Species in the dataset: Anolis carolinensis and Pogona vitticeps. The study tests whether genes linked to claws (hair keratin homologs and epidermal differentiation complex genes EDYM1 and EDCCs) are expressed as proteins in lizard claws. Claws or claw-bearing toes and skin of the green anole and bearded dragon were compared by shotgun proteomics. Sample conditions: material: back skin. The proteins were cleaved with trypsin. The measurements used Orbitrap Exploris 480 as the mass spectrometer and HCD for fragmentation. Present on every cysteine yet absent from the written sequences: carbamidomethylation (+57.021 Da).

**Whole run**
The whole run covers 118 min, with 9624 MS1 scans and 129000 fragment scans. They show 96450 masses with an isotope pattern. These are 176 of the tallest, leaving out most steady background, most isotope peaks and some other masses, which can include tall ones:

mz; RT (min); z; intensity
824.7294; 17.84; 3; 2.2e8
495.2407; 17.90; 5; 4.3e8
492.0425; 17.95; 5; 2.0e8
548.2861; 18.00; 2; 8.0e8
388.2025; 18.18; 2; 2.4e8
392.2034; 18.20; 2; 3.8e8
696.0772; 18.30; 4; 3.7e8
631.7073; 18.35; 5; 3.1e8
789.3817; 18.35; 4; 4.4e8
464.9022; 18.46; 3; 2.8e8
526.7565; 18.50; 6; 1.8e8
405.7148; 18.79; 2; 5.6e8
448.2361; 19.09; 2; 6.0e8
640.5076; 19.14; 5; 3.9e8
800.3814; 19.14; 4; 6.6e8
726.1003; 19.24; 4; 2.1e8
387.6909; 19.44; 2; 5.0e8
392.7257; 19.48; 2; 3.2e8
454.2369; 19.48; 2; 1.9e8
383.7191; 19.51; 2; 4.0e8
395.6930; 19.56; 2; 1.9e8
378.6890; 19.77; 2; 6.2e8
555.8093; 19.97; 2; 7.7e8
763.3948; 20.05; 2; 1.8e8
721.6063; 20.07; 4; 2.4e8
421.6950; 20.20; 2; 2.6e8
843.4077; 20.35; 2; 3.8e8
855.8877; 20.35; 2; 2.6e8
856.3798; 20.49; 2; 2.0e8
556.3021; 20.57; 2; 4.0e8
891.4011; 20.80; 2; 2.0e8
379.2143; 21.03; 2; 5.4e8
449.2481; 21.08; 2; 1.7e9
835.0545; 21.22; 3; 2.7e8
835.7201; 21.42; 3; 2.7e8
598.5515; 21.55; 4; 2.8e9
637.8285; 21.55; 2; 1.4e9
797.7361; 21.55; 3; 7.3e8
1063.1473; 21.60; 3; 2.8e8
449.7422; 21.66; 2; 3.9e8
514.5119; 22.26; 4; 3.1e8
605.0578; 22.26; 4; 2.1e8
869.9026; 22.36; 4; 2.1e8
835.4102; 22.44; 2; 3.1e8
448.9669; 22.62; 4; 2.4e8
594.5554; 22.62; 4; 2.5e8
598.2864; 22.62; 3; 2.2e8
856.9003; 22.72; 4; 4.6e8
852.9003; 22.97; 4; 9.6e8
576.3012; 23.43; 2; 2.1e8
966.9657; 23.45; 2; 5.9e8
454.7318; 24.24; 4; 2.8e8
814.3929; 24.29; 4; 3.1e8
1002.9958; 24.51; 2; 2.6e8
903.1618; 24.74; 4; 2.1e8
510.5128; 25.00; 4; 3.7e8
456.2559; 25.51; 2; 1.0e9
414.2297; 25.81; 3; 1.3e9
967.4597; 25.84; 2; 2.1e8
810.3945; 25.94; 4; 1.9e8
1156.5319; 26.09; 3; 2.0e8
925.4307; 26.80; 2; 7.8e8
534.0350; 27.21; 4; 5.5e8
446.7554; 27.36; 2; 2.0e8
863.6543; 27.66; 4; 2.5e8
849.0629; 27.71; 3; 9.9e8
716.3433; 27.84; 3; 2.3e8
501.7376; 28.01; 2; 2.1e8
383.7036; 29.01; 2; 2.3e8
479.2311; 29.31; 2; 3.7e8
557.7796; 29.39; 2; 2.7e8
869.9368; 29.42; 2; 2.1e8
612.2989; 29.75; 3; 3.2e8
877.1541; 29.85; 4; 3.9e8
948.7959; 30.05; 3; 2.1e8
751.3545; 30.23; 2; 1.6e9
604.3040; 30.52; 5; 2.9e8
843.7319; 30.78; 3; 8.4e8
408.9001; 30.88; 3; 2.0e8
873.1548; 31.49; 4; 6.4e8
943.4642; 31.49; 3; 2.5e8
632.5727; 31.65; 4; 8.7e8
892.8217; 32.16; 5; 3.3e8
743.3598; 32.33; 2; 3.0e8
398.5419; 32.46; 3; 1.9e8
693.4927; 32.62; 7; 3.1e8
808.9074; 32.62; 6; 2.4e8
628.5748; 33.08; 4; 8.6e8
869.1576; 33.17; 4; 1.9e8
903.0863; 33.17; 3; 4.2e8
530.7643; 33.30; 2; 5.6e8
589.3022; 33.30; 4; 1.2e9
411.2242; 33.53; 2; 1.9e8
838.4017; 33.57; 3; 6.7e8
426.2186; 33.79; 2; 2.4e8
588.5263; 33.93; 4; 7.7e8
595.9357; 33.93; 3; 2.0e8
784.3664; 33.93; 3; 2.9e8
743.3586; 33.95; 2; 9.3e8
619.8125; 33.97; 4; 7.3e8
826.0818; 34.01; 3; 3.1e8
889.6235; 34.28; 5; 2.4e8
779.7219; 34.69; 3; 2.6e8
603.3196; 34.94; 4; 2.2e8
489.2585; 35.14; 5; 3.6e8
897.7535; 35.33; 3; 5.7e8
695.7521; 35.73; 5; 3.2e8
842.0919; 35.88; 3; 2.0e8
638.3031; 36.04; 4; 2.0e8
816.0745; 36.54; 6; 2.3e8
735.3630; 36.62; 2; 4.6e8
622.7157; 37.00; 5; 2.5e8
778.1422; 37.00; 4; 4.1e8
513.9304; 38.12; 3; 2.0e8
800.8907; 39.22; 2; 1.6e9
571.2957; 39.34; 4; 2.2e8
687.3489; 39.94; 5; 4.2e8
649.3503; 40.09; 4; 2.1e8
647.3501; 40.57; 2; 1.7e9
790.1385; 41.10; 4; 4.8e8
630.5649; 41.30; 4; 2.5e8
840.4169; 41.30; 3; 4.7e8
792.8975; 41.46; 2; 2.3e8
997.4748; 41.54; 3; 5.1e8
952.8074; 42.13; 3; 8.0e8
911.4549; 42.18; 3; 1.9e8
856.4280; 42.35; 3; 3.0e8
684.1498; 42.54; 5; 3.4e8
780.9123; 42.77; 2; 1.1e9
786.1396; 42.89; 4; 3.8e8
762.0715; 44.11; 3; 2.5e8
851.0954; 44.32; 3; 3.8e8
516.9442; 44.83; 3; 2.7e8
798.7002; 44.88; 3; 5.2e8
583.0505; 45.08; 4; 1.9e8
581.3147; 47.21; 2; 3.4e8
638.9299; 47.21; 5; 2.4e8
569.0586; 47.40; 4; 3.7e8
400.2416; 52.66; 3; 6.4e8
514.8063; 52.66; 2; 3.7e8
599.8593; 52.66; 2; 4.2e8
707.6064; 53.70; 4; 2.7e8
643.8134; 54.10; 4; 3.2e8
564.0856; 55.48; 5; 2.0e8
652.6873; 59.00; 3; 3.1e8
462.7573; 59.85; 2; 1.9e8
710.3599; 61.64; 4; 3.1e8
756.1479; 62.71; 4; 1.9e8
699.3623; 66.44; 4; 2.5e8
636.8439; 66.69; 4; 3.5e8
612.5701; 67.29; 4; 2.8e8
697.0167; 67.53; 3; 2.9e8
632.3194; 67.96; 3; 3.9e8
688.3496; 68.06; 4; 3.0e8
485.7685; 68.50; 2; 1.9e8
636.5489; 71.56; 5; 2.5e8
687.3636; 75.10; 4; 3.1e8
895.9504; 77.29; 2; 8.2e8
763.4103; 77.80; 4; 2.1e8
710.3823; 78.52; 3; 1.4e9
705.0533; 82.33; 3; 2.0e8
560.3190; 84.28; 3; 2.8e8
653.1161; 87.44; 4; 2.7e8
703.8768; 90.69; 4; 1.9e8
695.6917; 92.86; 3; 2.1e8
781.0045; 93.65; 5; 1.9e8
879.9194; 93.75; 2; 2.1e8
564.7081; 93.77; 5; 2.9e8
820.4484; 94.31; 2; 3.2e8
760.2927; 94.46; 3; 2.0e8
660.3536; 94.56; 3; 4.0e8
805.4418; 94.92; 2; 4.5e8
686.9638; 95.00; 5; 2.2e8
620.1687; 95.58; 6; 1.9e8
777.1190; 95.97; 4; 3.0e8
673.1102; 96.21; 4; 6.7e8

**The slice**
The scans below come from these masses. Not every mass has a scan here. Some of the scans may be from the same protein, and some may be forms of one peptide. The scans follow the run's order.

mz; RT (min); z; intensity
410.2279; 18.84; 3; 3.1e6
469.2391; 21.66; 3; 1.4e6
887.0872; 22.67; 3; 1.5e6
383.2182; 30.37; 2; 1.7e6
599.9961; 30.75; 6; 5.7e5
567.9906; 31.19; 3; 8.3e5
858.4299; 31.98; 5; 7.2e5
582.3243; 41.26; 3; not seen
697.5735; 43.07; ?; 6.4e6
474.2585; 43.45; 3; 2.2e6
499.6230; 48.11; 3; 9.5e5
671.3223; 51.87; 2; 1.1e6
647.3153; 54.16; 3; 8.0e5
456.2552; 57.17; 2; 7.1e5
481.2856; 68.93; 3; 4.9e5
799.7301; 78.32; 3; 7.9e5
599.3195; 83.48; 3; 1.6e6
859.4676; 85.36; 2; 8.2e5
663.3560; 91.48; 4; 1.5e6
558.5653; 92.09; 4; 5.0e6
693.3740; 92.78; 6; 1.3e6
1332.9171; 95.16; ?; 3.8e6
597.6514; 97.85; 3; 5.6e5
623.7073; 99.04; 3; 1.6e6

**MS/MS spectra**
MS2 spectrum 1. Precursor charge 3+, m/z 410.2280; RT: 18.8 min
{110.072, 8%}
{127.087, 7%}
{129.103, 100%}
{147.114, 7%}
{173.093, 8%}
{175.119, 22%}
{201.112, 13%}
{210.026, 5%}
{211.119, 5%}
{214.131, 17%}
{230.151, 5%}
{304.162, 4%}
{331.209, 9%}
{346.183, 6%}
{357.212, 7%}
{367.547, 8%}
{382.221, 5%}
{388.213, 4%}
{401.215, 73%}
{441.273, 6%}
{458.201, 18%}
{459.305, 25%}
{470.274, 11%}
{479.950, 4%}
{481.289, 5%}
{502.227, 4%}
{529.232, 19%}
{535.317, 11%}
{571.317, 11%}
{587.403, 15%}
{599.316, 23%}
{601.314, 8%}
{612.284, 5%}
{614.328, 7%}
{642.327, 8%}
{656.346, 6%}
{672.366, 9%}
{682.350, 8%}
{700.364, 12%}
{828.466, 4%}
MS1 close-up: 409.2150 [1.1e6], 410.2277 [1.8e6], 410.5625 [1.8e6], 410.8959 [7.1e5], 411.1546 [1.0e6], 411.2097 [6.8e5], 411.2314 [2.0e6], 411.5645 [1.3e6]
Peak labels:
175.119: y1
304.162: y2
401.215: y3
201.112: y3^2
470.274: b4
599.316: b5
700.364: b6
828.466: b7
211.119: b2-NH3
682.350: b6-H2O
672.366: a6
Best match: ARLEETKPER (confidence 99%)
From: Translationally-controlled tumor protein homolog (TPT1, A0A6J0U0A3)

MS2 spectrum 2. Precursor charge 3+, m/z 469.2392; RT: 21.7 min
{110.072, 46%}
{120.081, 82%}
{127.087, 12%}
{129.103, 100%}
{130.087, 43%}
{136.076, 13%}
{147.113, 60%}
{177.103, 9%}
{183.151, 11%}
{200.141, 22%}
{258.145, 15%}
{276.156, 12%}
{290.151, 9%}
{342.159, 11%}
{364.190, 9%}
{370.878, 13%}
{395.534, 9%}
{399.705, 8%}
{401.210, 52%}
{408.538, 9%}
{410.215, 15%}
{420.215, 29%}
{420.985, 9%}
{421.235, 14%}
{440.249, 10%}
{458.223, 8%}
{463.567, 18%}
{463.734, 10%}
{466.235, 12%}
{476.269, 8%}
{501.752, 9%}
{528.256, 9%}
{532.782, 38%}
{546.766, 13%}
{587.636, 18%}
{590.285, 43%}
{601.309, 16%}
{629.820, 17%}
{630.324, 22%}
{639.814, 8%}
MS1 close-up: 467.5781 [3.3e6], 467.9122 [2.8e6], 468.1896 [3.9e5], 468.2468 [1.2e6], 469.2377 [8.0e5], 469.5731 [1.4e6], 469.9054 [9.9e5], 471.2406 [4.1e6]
Peak labels:
147.113: y1
276.156: y2
532.782: y9^2
601.309: y10^2
401.210: y10^3
629.820: y11^2
420.215: y11^3
342.159: b3
466.235: b8^2
501.752: b9^2
129.103: y1-H2O
130.087: y1-NH3
258.145: y2-H2O
458.223: y4-NH3
177.103: a2
463.567: precursor-NH3^3
110.072: imm(H)
120.081: imm(F)
630.324: y11^2 iso1
Best match: FGHGRFQTAQEK (confidence 99%)
From: Ribosomal protein uL3-like isoform X1 (RPL3L, A0A6J0VG69)

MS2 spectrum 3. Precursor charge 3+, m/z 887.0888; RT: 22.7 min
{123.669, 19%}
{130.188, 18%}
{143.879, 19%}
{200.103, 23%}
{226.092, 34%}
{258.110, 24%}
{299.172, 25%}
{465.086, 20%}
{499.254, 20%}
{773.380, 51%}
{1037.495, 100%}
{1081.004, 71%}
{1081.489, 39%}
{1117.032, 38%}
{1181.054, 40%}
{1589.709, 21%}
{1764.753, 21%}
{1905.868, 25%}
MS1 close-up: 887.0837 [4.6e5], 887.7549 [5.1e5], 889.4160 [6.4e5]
Peak labels:
773.380: y8
1589.709: y15
1905.868: y19
1037.495: y21^2
1081.004: y22^2
1181.054: y24^2
299.172: b3
499.254: b5
200.103: int AQ
258.110: int QE
Best match: VAQEASPAAASSTEEAKEEPGGSQEAK (confidence 60%); or another sequence or form (confidence 40%)
From: Myristoylated alanine-rich C-kinase substrate (MARCKS, A0A6J0V412), if the peptide is right

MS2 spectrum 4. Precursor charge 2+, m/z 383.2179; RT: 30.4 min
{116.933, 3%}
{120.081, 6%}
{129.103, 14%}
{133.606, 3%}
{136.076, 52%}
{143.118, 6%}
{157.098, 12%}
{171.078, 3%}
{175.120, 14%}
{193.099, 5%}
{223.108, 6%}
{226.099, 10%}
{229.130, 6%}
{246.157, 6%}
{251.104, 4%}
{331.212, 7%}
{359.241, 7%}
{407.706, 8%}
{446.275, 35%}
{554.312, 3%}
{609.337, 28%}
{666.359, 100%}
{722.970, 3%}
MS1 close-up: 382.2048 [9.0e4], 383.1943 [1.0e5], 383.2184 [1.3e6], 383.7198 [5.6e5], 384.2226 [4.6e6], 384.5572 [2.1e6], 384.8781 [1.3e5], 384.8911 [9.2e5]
Peak labels:
175.120: y1
246.157: y2
359.241: y3
446.275: y4
609.337: y5
666.359: y6
157.098: b2
229.130: y2-NH3
129.103: a2
223.108: int YS-CO
251.104: int YS
136.076: imm(Y)
Best match: VGYSIAR (confidence 99%)
From: Ribosomal protein uL3-like isoform X1 (RPL3L, A0A6J0VG69)

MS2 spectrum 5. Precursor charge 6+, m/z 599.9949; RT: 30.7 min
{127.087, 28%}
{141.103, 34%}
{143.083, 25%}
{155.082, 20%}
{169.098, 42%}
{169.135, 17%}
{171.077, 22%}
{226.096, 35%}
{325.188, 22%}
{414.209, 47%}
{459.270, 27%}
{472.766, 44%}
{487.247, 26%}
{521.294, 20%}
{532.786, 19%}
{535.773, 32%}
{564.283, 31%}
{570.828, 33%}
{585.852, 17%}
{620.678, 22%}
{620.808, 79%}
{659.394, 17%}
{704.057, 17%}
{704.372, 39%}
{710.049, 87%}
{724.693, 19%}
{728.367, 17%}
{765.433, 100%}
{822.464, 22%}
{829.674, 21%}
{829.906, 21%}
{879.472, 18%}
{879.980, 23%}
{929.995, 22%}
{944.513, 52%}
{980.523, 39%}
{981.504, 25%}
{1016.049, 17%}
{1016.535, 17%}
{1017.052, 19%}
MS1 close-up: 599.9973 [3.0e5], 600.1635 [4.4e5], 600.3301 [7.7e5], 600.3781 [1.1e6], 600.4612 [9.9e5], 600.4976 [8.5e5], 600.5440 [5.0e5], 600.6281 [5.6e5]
Peak labels:
659.394: y11^2
765.433: y13^2
822.464: y14^2
879.472: y15^2
929.995: y16^2
980.523: y17^2
1016.049: y18^2
710.049: y19^3
169.098: b2
944.513: b10
472.766: b10^2
521.294: b11^2
570.828: b12^2
981.504: b29^3
141.103: a2
143.083: int AA
325.188: int PVQ
879.980: y15^2 iso1
Best match: APAAPKPDPVPVQQAPATTNNPDEVKNPPKRPPR (confidence 90%)
From: PDZ and LIM domain protein 5 isoform X13 (PDLIM5, A0ABM5GKA0)

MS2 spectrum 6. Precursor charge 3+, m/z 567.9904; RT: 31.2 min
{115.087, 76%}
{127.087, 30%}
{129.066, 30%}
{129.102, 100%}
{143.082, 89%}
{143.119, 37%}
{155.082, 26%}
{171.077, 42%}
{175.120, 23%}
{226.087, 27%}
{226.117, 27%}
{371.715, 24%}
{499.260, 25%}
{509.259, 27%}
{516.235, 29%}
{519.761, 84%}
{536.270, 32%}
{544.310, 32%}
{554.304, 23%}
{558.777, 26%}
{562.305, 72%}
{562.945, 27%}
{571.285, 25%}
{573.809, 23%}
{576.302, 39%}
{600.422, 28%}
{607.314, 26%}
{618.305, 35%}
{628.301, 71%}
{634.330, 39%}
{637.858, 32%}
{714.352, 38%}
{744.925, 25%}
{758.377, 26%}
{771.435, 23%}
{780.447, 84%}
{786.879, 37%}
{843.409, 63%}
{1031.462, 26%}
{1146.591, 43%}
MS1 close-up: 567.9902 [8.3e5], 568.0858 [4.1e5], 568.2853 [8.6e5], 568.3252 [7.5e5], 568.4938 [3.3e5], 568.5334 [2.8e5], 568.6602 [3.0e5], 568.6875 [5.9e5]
Peak labels:
600.422: y5
573.809: y10^2
637.858: y11^2
744.925: y13^2
780.447: y14^2
544.310: y15^3
143.082: b2
129.102: y1-H2O
771.435: y14-H2O^2
115.087: a2
Best match: AAATLKSENSEIRLAK (confidence 90%)
From: Protein disulfide-isomerase (P4HB, A0A6J0VCC3)

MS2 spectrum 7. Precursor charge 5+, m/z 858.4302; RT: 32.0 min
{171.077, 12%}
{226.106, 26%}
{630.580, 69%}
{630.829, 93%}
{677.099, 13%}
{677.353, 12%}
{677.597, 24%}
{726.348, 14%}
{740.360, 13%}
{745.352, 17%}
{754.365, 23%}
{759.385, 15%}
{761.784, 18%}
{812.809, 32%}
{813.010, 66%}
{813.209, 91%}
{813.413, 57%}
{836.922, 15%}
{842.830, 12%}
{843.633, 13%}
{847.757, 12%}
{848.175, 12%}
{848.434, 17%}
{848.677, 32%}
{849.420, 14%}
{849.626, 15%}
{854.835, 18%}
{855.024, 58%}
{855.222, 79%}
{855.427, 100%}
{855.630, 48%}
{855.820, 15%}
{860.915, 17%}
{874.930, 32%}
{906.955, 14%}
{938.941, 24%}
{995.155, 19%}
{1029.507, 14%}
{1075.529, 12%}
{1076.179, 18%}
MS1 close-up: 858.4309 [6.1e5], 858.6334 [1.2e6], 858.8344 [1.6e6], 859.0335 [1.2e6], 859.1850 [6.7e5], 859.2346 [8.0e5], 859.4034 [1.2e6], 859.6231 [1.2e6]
Peak labels: nothing assigned
Best match: no reliable match

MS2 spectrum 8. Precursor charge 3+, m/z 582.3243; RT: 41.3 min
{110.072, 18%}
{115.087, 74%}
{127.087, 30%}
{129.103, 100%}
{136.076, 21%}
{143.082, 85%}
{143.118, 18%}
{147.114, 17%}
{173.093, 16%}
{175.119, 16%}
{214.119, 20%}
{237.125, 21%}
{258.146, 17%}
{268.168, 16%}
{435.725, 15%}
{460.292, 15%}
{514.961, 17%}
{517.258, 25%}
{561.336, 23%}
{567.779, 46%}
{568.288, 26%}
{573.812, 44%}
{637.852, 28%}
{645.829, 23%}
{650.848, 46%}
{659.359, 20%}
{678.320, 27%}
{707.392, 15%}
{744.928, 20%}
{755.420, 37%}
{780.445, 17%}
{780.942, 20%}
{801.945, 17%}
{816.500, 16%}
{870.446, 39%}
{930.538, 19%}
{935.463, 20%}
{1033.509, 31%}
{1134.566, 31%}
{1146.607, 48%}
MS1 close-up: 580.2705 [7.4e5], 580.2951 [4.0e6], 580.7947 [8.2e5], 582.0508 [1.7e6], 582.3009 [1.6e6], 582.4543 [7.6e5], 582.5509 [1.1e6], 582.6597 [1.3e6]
Peak labels:
147.114: y1
816.500: y7
930.538: y8
1146.607: y10
573.812: y10^2
659.359: y11^2
801.945: y14^2
143.082: b2
214.119: b3
129.103: y1-H2O
650.848: y11-NH3^2
707.392: y12-NH3^2
115.087: a2
Best match: AAATLK[+43.0058]SENSEIRLAK (confidence 40%); or another sequence or form (confidence 60%)
From: Protein disulfide-isomerase (P4HB, A0A6J0VCC3), if the peptide is right

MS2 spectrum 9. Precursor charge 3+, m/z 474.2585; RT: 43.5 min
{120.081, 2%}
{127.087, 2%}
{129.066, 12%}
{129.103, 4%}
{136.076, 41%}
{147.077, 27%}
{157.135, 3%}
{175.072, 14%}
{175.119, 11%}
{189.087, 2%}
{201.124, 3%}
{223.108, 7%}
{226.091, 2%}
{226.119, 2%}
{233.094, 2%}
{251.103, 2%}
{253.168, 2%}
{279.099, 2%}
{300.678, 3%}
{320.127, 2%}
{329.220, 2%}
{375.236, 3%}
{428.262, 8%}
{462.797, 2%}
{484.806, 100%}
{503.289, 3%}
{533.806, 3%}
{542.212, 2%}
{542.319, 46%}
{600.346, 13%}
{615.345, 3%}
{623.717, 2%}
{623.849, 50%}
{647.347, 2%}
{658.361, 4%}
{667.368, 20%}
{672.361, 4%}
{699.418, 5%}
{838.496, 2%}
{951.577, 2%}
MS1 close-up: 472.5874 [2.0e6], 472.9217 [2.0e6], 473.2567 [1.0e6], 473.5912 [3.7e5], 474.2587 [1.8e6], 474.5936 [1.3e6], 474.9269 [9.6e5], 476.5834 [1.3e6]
Peak labels:
175.119: y1
375.236: y3
503.289: y4
600.346: y5
300.678: y5^2
699.418: y6
428.262: y7^2
484.806: y8^2
542.319: y9^2
623.849: y10^2
667.368: y11^2
175.072: b2
838.496: y7-NH3
951.577: y8-NH3
533.806: y9-NH3^2
658.361: y11-H2O^2
320.127: b3-H2O
147.077: a2
201.124: int TV
223.108: int SY-CO
226.119: int PQ
233.094: int SY-H2O
251.103: int SY
279.099: int YD
136.076: imm(Y)
Best match: SSYDIRVPQTVR (confidence 99%)
From: LOW QUALITY PROTEIN: apolipoprotein B-100 (APOB, A0A6J0VKM0)

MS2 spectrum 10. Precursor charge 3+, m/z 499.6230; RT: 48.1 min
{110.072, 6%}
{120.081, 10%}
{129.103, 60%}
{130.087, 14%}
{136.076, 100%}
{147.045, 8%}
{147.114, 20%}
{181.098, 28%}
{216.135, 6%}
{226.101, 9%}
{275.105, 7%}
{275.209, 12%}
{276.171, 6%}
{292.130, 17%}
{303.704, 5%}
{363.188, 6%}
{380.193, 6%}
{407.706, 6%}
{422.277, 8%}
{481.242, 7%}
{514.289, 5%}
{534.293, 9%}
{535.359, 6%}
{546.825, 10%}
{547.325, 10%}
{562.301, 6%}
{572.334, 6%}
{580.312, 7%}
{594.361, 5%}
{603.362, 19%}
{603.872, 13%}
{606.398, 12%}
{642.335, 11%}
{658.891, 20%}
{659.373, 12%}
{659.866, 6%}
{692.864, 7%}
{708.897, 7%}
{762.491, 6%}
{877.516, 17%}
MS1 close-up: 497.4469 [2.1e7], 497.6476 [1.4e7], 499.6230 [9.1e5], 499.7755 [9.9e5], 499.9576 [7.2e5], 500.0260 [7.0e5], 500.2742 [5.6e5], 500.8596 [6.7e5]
Peak labels:
147.114: y1
275.209: y2
422.277: y3
535.359: y4
606.398: y5
303.704: y5^2
762.491: y7
877.516: y8
546.825: y10^2
603.362: y11^2
292.130: b2
129.103: y1-H2O
130.087: y1-NH3
594.361: y11-H2O^2
658.891: y12-NH3^2
275.105: b2-NH3
216.135: int SK
276.171: int FK
120.081: imm(F)
136.076: imm(Y)
547.325: y10^2 iso1
Best match: YQLSKDGVALFKK (confidence 99%)
From: Protein disulfide-isomerase (P4HB, A0A6J0VCC3)

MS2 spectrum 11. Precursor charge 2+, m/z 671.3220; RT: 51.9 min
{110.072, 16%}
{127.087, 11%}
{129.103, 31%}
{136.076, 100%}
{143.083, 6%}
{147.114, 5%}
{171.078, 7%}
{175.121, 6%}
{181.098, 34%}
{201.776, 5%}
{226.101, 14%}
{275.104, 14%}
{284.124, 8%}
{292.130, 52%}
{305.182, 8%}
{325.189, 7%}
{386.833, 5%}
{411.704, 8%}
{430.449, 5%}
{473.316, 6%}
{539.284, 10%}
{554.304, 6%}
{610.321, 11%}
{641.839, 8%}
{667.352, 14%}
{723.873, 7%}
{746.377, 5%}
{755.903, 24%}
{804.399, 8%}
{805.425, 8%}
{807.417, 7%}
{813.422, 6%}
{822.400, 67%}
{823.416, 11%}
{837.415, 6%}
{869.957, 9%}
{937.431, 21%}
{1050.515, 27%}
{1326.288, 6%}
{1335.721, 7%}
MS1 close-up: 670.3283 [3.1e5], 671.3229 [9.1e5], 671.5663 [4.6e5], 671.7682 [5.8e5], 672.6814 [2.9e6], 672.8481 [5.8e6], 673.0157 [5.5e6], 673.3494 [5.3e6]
Peak labels:
147.114: y1
305.182: y3
539.284: y5
610.321: y6
822.400: y8
411.704: y8^2
937.431: y9
1050.515: y10
292.130: b2
129.103: y1-H2O
804.399: y8-H2O
275.104: b2-NH3
284.124: int PDA
136.076: imm(Y)
Best match: YQLDPDASFSAK (confidence 99%)
From: Non-selective voltage-gated ion channel VDAC1 (VDAC1, A0A6J0TVI6)

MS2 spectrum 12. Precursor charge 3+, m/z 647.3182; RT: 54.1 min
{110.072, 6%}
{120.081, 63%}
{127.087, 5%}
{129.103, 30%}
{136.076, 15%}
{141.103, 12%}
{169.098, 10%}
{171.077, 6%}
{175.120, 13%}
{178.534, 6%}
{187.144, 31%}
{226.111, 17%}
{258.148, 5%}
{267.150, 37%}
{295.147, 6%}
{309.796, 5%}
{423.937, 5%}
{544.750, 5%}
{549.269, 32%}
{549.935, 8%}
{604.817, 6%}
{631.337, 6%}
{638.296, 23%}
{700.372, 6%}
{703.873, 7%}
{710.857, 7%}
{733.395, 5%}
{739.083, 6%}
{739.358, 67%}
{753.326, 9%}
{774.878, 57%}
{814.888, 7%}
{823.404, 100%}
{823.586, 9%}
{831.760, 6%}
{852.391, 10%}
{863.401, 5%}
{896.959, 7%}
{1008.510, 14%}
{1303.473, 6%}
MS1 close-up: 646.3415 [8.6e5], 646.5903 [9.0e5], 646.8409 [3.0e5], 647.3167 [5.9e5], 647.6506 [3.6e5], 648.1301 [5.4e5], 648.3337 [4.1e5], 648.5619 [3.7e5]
Peak labels:
175.120: y1
638.296: y5
753.326: y6
852.391: y7
604.817: y10^2
710.857: y12^2
739.358: y13^2
774.878: y14^2
823.404: y15^2
549.269: y15^3
295.147: b2
814.888: y15-NH3^2
267.150: a2
141.103: int PA-CO
169.098: int PA
120.081: imm(F)
136.076: imm(Y)
Best match: FFPAGPDRTVVDYNGER (confidence 99%)
From: Protein disulfide-isomerase (P4HB, A0A6J0VCC3)

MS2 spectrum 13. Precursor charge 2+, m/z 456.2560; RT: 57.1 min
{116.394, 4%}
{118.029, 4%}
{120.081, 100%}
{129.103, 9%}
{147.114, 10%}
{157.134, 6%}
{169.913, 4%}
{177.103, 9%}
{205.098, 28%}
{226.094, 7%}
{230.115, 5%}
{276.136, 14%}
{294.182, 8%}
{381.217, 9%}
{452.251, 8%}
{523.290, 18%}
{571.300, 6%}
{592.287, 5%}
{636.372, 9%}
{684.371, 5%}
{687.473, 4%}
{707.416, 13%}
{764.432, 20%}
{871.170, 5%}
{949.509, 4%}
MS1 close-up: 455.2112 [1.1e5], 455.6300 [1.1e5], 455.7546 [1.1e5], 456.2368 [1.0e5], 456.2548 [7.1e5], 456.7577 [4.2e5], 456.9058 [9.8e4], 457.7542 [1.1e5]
Peak labels:
147.114: y1
294.182: y2
381.217: y3
452.251: y4
523.290: y5
636.372: y6
707.416: y7
764.432: y8
205.098: b2
276.136: b3
129.103: y1-H2O
177.103: a2
230.115: int AAS
120.081: imm(F)
Best match: FGALAASFK (confidence 99%)
From: LOW QUALITY PROTEIN: apolipoprotein B-100 (APOB, A0A6J0VKM0)

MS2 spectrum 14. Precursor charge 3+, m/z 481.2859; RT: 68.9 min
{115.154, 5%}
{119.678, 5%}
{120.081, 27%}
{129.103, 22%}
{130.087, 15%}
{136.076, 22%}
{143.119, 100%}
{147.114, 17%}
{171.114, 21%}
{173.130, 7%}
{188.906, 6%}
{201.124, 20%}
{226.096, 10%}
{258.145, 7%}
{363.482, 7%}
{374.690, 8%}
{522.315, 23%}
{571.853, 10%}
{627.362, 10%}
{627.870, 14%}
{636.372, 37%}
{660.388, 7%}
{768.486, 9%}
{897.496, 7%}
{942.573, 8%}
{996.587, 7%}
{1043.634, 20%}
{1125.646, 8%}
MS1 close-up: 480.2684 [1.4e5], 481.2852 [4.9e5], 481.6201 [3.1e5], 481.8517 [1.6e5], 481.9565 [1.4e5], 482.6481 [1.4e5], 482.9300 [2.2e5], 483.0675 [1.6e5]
Peak labels:
147.114: y1
942.573: y8
1043.634: y9
522.315: y9^2
571.853: y10^2
636.372: y11^2
171.114: b2
129.103: y1-H2O
130.087: y1-NH3
258.145: y2-H2O
627.362: y11-H2O^2
143.119: a2
173.130: int VT-CO
201.124: int VT
Best match: GIEVTGLRLNLEK (confidence 90%)
From: Dihydrolipoyl dehydrogenase (DLD, A0A6J0SFW3)

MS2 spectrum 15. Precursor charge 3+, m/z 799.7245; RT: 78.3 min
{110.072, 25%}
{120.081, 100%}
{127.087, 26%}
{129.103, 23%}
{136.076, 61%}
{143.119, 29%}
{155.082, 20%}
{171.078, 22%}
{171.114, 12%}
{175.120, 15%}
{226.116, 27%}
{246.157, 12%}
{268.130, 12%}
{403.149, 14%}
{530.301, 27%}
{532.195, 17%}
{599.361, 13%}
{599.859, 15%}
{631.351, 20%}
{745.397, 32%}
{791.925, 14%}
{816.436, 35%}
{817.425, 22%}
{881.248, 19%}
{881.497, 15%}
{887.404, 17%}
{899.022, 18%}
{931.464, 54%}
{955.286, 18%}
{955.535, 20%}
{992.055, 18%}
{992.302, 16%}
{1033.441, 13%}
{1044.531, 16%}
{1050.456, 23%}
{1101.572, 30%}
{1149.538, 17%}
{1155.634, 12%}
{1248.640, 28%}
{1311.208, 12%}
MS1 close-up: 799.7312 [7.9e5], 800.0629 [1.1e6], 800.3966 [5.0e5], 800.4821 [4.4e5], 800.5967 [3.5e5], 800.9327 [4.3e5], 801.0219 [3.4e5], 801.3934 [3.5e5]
Peak labels:
175.120: y1
246.157: y2
530.301: y5
631.351: y6
745.397: y7
816.436: y8
931.464: y9
1101.572: y11
1248.640: y12
887.404: b9
1050.456: b10
1149.538: b11
1033.441: b10-NH3
127.087: int GP-CO
143.119: int GL-CO
155.082: int GP
171.114: int GL
120.081: imm(F)
136.076: imm(Y)
Best match: VYGPDNSPGYVFGLDANTGQVAR (confidence 99%)
From: Collagen alpha-1(XVIII) chain isoform X1 (COL18A1, A0ABM5F848)

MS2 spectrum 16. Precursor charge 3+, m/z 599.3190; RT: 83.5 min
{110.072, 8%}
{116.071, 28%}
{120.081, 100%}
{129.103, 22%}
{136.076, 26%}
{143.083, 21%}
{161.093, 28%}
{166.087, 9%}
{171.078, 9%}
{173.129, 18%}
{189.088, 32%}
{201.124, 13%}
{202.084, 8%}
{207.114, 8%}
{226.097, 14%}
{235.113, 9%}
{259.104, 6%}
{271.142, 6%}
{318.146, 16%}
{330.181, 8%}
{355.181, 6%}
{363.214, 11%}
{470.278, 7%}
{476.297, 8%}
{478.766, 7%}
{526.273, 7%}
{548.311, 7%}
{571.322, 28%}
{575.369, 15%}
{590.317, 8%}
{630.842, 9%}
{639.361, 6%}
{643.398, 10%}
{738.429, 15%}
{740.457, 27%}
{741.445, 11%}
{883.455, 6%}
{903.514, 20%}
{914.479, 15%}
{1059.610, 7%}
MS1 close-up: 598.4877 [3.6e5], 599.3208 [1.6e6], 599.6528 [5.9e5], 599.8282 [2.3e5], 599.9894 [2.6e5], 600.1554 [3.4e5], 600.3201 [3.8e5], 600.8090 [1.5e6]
Peak labels:
166.087: y1
643.398: y5
740.457: y6
903.514: y7
1059.610: y9
630.842: y11^2
189.088: b2
171.078: b2-H2O
318.146: b3-H2O
161.093: a2
173.129: int SL-CO
201.124: int SL
202.084: int SN
259.104: int SNG
271.142: int NGV
363.214: int PHK
575.369: int PHKLV
110.072: imm(H)
120.081: imm(F)
136.076: imm(Y)
Best match: STFSLSNGVYPHKLVF (confidence 90%)
From: 60S ribosomal protein L6 (RPL6, A0A6J0UA83)

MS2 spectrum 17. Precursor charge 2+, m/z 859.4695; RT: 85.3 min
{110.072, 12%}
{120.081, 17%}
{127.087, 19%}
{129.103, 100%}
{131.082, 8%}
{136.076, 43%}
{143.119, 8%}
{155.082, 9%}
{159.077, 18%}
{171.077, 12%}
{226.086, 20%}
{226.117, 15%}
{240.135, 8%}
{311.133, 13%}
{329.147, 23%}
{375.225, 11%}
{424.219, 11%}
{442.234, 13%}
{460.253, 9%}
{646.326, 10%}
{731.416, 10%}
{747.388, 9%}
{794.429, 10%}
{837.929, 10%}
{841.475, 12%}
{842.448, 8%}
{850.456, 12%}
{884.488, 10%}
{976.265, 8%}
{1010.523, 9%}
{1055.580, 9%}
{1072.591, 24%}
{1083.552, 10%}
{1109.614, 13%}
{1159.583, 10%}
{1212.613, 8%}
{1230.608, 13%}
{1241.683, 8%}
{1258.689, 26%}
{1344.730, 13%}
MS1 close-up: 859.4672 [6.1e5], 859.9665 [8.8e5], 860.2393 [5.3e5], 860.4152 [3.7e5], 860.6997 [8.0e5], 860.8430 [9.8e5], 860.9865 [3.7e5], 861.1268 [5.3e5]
Peak labels:
375.225: y3
731.416: y6
1072.591: y9
1258.689: y10
159.077: b2
646.326: b6
1230.608: b11
841.475: y7-H2O
842.448: y7-NH3
1055.580: y9-NH3
329.147: b4-H2O
442.234: b5-H2O
1212.613: b11-H2O
131.082: a2
850.456: precursor-H2O^2
Best match: SASTLWNVQKDLKDL (confidence 90%)
From: L-lactate dehydrogenase (LDHB, A0ABM5GDR5)

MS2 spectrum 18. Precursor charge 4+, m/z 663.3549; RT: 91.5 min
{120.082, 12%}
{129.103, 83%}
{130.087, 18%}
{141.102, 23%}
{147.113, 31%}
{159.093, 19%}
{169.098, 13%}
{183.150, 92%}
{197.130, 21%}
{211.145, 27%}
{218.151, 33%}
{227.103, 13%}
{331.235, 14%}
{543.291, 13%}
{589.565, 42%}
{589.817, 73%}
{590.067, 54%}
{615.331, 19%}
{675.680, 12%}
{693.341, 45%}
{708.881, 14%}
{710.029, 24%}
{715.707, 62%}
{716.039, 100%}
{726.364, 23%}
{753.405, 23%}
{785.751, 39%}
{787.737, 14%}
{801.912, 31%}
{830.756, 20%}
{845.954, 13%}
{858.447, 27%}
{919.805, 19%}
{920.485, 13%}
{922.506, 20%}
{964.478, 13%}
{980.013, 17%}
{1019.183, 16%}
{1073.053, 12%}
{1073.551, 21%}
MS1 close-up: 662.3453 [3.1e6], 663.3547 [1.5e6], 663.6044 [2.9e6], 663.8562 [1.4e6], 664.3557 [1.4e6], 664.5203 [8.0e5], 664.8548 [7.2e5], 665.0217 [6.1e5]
Peak labels:
147.113: y1
218.151: y2
331.235: y3
708.881: y12^2
801.912: y14^2
858.447: y15^2
922.506: y16^2
615.331: y16^3
980.013: y17^2
1073.053: y18^2
715.707: y18^3
753.405: y19^3
785.751: y20^3
589.565: y20^4
129.103: y1-H2O
130.087: y1-NH3
197.130: a2
543.291: int IWDK
159.093: imm(W)
589.817: y20^4 iso1
590.067: y20^4 iso2
716.039: y18^3 iso1
1073.551: y18^2 iso1
Best match: [-17.0265]-QLAPIWDKLGETYKDHENVVIAK (confidence 99%)
From: Protein disulfide-isomerase (P4HB, A0A6J0VCC3)

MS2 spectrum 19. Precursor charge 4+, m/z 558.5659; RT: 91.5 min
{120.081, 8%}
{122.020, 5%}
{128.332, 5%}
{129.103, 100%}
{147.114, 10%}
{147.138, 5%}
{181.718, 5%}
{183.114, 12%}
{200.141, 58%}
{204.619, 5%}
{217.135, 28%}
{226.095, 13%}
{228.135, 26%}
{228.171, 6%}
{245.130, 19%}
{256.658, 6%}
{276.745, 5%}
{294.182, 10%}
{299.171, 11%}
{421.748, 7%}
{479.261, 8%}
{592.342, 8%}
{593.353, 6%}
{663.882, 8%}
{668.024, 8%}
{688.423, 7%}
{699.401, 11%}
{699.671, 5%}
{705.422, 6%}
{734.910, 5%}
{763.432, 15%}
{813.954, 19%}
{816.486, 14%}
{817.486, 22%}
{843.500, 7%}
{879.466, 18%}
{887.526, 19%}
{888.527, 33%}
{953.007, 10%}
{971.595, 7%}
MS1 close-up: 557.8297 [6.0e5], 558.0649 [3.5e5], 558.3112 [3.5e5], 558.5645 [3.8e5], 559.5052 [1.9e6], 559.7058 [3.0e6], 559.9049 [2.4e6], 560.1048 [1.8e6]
Peak labels:
147.114: y1
294.182: y2
204.619: y3^2
479.261: y4
592.342: y5
705.422: y6
421.748: y7^2
663.882: y11^2
699.401: y12^2
734.910: y13^2
763.432: y14^2
813.954: y15^2
879.466: y16^2
953.007: y17^2
668.024: y18^3
228.171: b2
129.103: y1-H2O
228.135: b4-NH3^2
299.171: int LAN
120.081: imm(F)
Best match: VKPFMTGAAEQVKHILANFK isolated at M+2 (confidence 99%)
From: Translationally-controlled tumor protein homolog (TPT1, A0A6J0U0A3)

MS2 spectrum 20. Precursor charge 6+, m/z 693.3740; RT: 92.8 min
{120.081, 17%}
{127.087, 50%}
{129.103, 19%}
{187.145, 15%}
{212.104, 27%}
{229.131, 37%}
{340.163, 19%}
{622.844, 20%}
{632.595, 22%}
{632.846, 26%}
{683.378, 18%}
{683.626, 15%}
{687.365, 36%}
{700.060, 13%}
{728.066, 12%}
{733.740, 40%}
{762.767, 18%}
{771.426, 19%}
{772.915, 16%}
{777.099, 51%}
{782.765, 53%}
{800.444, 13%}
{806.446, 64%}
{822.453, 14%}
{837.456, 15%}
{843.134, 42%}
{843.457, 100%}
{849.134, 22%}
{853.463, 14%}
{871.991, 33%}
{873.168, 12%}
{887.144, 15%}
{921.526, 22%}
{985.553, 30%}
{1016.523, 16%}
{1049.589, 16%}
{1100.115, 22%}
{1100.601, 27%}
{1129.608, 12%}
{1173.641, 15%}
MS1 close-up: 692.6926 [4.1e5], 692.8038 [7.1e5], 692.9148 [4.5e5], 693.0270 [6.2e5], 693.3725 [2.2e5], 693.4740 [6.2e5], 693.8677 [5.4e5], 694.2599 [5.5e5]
Peak labels: nothing assigned
Best match: not identified

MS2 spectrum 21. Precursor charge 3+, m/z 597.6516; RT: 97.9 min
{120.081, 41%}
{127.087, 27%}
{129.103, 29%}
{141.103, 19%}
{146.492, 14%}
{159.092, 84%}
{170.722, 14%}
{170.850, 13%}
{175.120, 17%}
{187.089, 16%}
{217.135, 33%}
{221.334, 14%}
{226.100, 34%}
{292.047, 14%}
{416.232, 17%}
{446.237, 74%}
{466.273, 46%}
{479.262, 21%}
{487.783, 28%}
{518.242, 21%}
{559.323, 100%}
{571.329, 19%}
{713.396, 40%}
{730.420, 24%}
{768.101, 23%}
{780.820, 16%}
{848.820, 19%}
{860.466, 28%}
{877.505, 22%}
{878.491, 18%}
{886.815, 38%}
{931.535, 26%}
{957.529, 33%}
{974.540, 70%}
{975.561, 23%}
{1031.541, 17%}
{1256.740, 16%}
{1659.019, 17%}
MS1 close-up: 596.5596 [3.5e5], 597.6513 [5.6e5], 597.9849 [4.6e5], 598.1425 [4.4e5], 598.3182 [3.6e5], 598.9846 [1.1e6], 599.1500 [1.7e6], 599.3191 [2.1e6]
Peak labels:
175.120: y1
446.237: y4
559.323: y5
730.420: y6
877.505: y7
974.540: y8
487.783: y8^2
860.466: y14^2
518.242: b5
713.396: y6-NH3
957.529: y8-NH3
479.262: y8-NH3^2
416.232: int PFK[+43.0058]
120.081: imm(F)
159.092: imm(W)
Best match: AANNFLWPFK[+43.0058]LSSPR (confidence 90%)
From: Large ribosomal subunit protein uL30 (RPL7, A0A6J0V8Q5)

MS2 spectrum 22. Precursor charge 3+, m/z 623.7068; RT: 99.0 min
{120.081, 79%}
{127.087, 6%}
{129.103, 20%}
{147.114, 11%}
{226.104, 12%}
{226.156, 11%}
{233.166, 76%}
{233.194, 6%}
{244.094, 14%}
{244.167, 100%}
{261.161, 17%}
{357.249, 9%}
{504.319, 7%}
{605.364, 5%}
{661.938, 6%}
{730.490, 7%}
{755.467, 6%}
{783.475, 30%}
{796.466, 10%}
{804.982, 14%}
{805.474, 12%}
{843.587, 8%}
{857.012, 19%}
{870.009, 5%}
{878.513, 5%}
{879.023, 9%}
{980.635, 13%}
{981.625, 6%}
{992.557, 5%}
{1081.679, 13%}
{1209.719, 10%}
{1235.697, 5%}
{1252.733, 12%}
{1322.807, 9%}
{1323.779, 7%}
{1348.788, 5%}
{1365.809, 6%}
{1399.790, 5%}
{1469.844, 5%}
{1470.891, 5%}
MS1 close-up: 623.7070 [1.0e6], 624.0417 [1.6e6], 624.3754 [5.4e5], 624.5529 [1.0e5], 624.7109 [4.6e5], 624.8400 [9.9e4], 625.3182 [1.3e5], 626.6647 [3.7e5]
Peak labels:
147.114: y1
244.167: y2
357.249: y3
504.319: y4
730.490: y6
980.635: y8
1081.679: y9
804.982: y14^2
878.513: y15^2
261.161: b2
1365.809: b12
129.103: y1-H2O
226.156: y2-H2O
796.466: y14-NH3^2
870.009: y15-NH3^2
1235.697: b11-NH3
233.166: a2
244.094: int GGE
120.081: imm(F)
Best match: IFGGEIK[+43.0058]THILLFLPK (confidence 65%); or [+43.0058]-IFGGEIKTHILLFLPK (confidence 5%); or another sequence or form (confidence 30%)
The doubt is over which residue is modified.
From: Protein disulfide-isomerase (P4HB, A0A6J0VCC3), if the peptide is right

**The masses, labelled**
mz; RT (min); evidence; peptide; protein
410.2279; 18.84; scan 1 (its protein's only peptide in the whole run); ARLEETKPER; TPT1 (rests on one peptide)
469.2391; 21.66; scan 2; FGHGRFQTAQEK; RPL3L
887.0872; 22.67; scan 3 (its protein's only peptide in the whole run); VAQEASPAAASSTEEAKEEPGGSQEAK (uncertain); MARCKS, if the peptide is right (rests on one peptide)
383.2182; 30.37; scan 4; VGYSIAR; RPL3L
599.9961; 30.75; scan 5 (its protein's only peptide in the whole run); APAAPKPDPVPVQQAPATTNNPDEVKNPPKRPPR; PDLIM5 (rests on one peptide)
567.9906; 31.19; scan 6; AAATLKSENSEIRLAK; P4HB
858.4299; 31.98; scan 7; unlabelled; -
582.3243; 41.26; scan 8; AAATLK[+43.0058]SENSEIRLAK (only a guess); P4HB, if the peptide is right
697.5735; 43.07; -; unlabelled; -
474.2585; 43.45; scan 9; SSYDIRVPQTVR; APOB
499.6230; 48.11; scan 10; YQLSKDGVALFKK; P4HB
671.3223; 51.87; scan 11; YQLDPDASFSAK; VDAC1
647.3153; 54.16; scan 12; FFPAGPDRTVVDYNGER; P4HB
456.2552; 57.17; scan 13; FGALAASFK; APOB
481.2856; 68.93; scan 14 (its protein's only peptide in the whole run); GIEVTGLRLNLEK; DLD (rests on one peptide)
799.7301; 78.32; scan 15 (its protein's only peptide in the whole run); VYGPDNSPGYVFGLDANTGQVAR; COL18A1 (rests on one peptide)
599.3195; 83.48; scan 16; STFSLSNGVYPHKLVF; RPL6
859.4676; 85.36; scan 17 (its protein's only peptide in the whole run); SASTLWNVQKDLKDL; LDHB (rests on one peptide)
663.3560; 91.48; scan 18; [-17.0265]-QLAPIWDKLGETYKDHENVVIAK; P4HB
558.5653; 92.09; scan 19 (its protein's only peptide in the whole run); VKPFMTGAAEQVKHILANFK isolated at M+2; TPT1 (rests on one peptide)
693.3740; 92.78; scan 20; unlabelled; -
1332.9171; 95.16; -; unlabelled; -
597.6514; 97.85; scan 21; AANNFLWPFK[+43.0058]LSSPR; RPL7
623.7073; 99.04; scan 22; IFGGEIK[+43.0058]THILLFLPK (uncertain); P4HB, if the peptide is right

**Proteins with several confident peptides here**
- Scans 1 and 19: 2 peptides of Translationally-controlled tumor protein homolog (TPT1, A0A6J0U0A3). These scans cover residues 101-130 of its 172 residues.
- Scans 2 and 4: 2 peptides of Ribosomal protein uL3-like isoform X1 (RPL3L, A0A6J0VG69). These scans cover residues 262-268 and 374-385 of its 407 residues.
- Scans 6, 10, 12 and 18: 4 peptides of Protein disulfide-isomerase (P4HB, A0A6J0VCC3). These scans cover residues 73-88, 203-215, 409-431 and 452-468 of its 518 residues. Scans 8 and 22 may belong here too.
- Scans 9 and 13: 2 peptides of LOW QUALITY PROTEIN: apolipoprotein B-100 (APOB, A0A6J0VKM0). These scans cover residues 1297-1308 and 3825-3833 of its 4561 residues.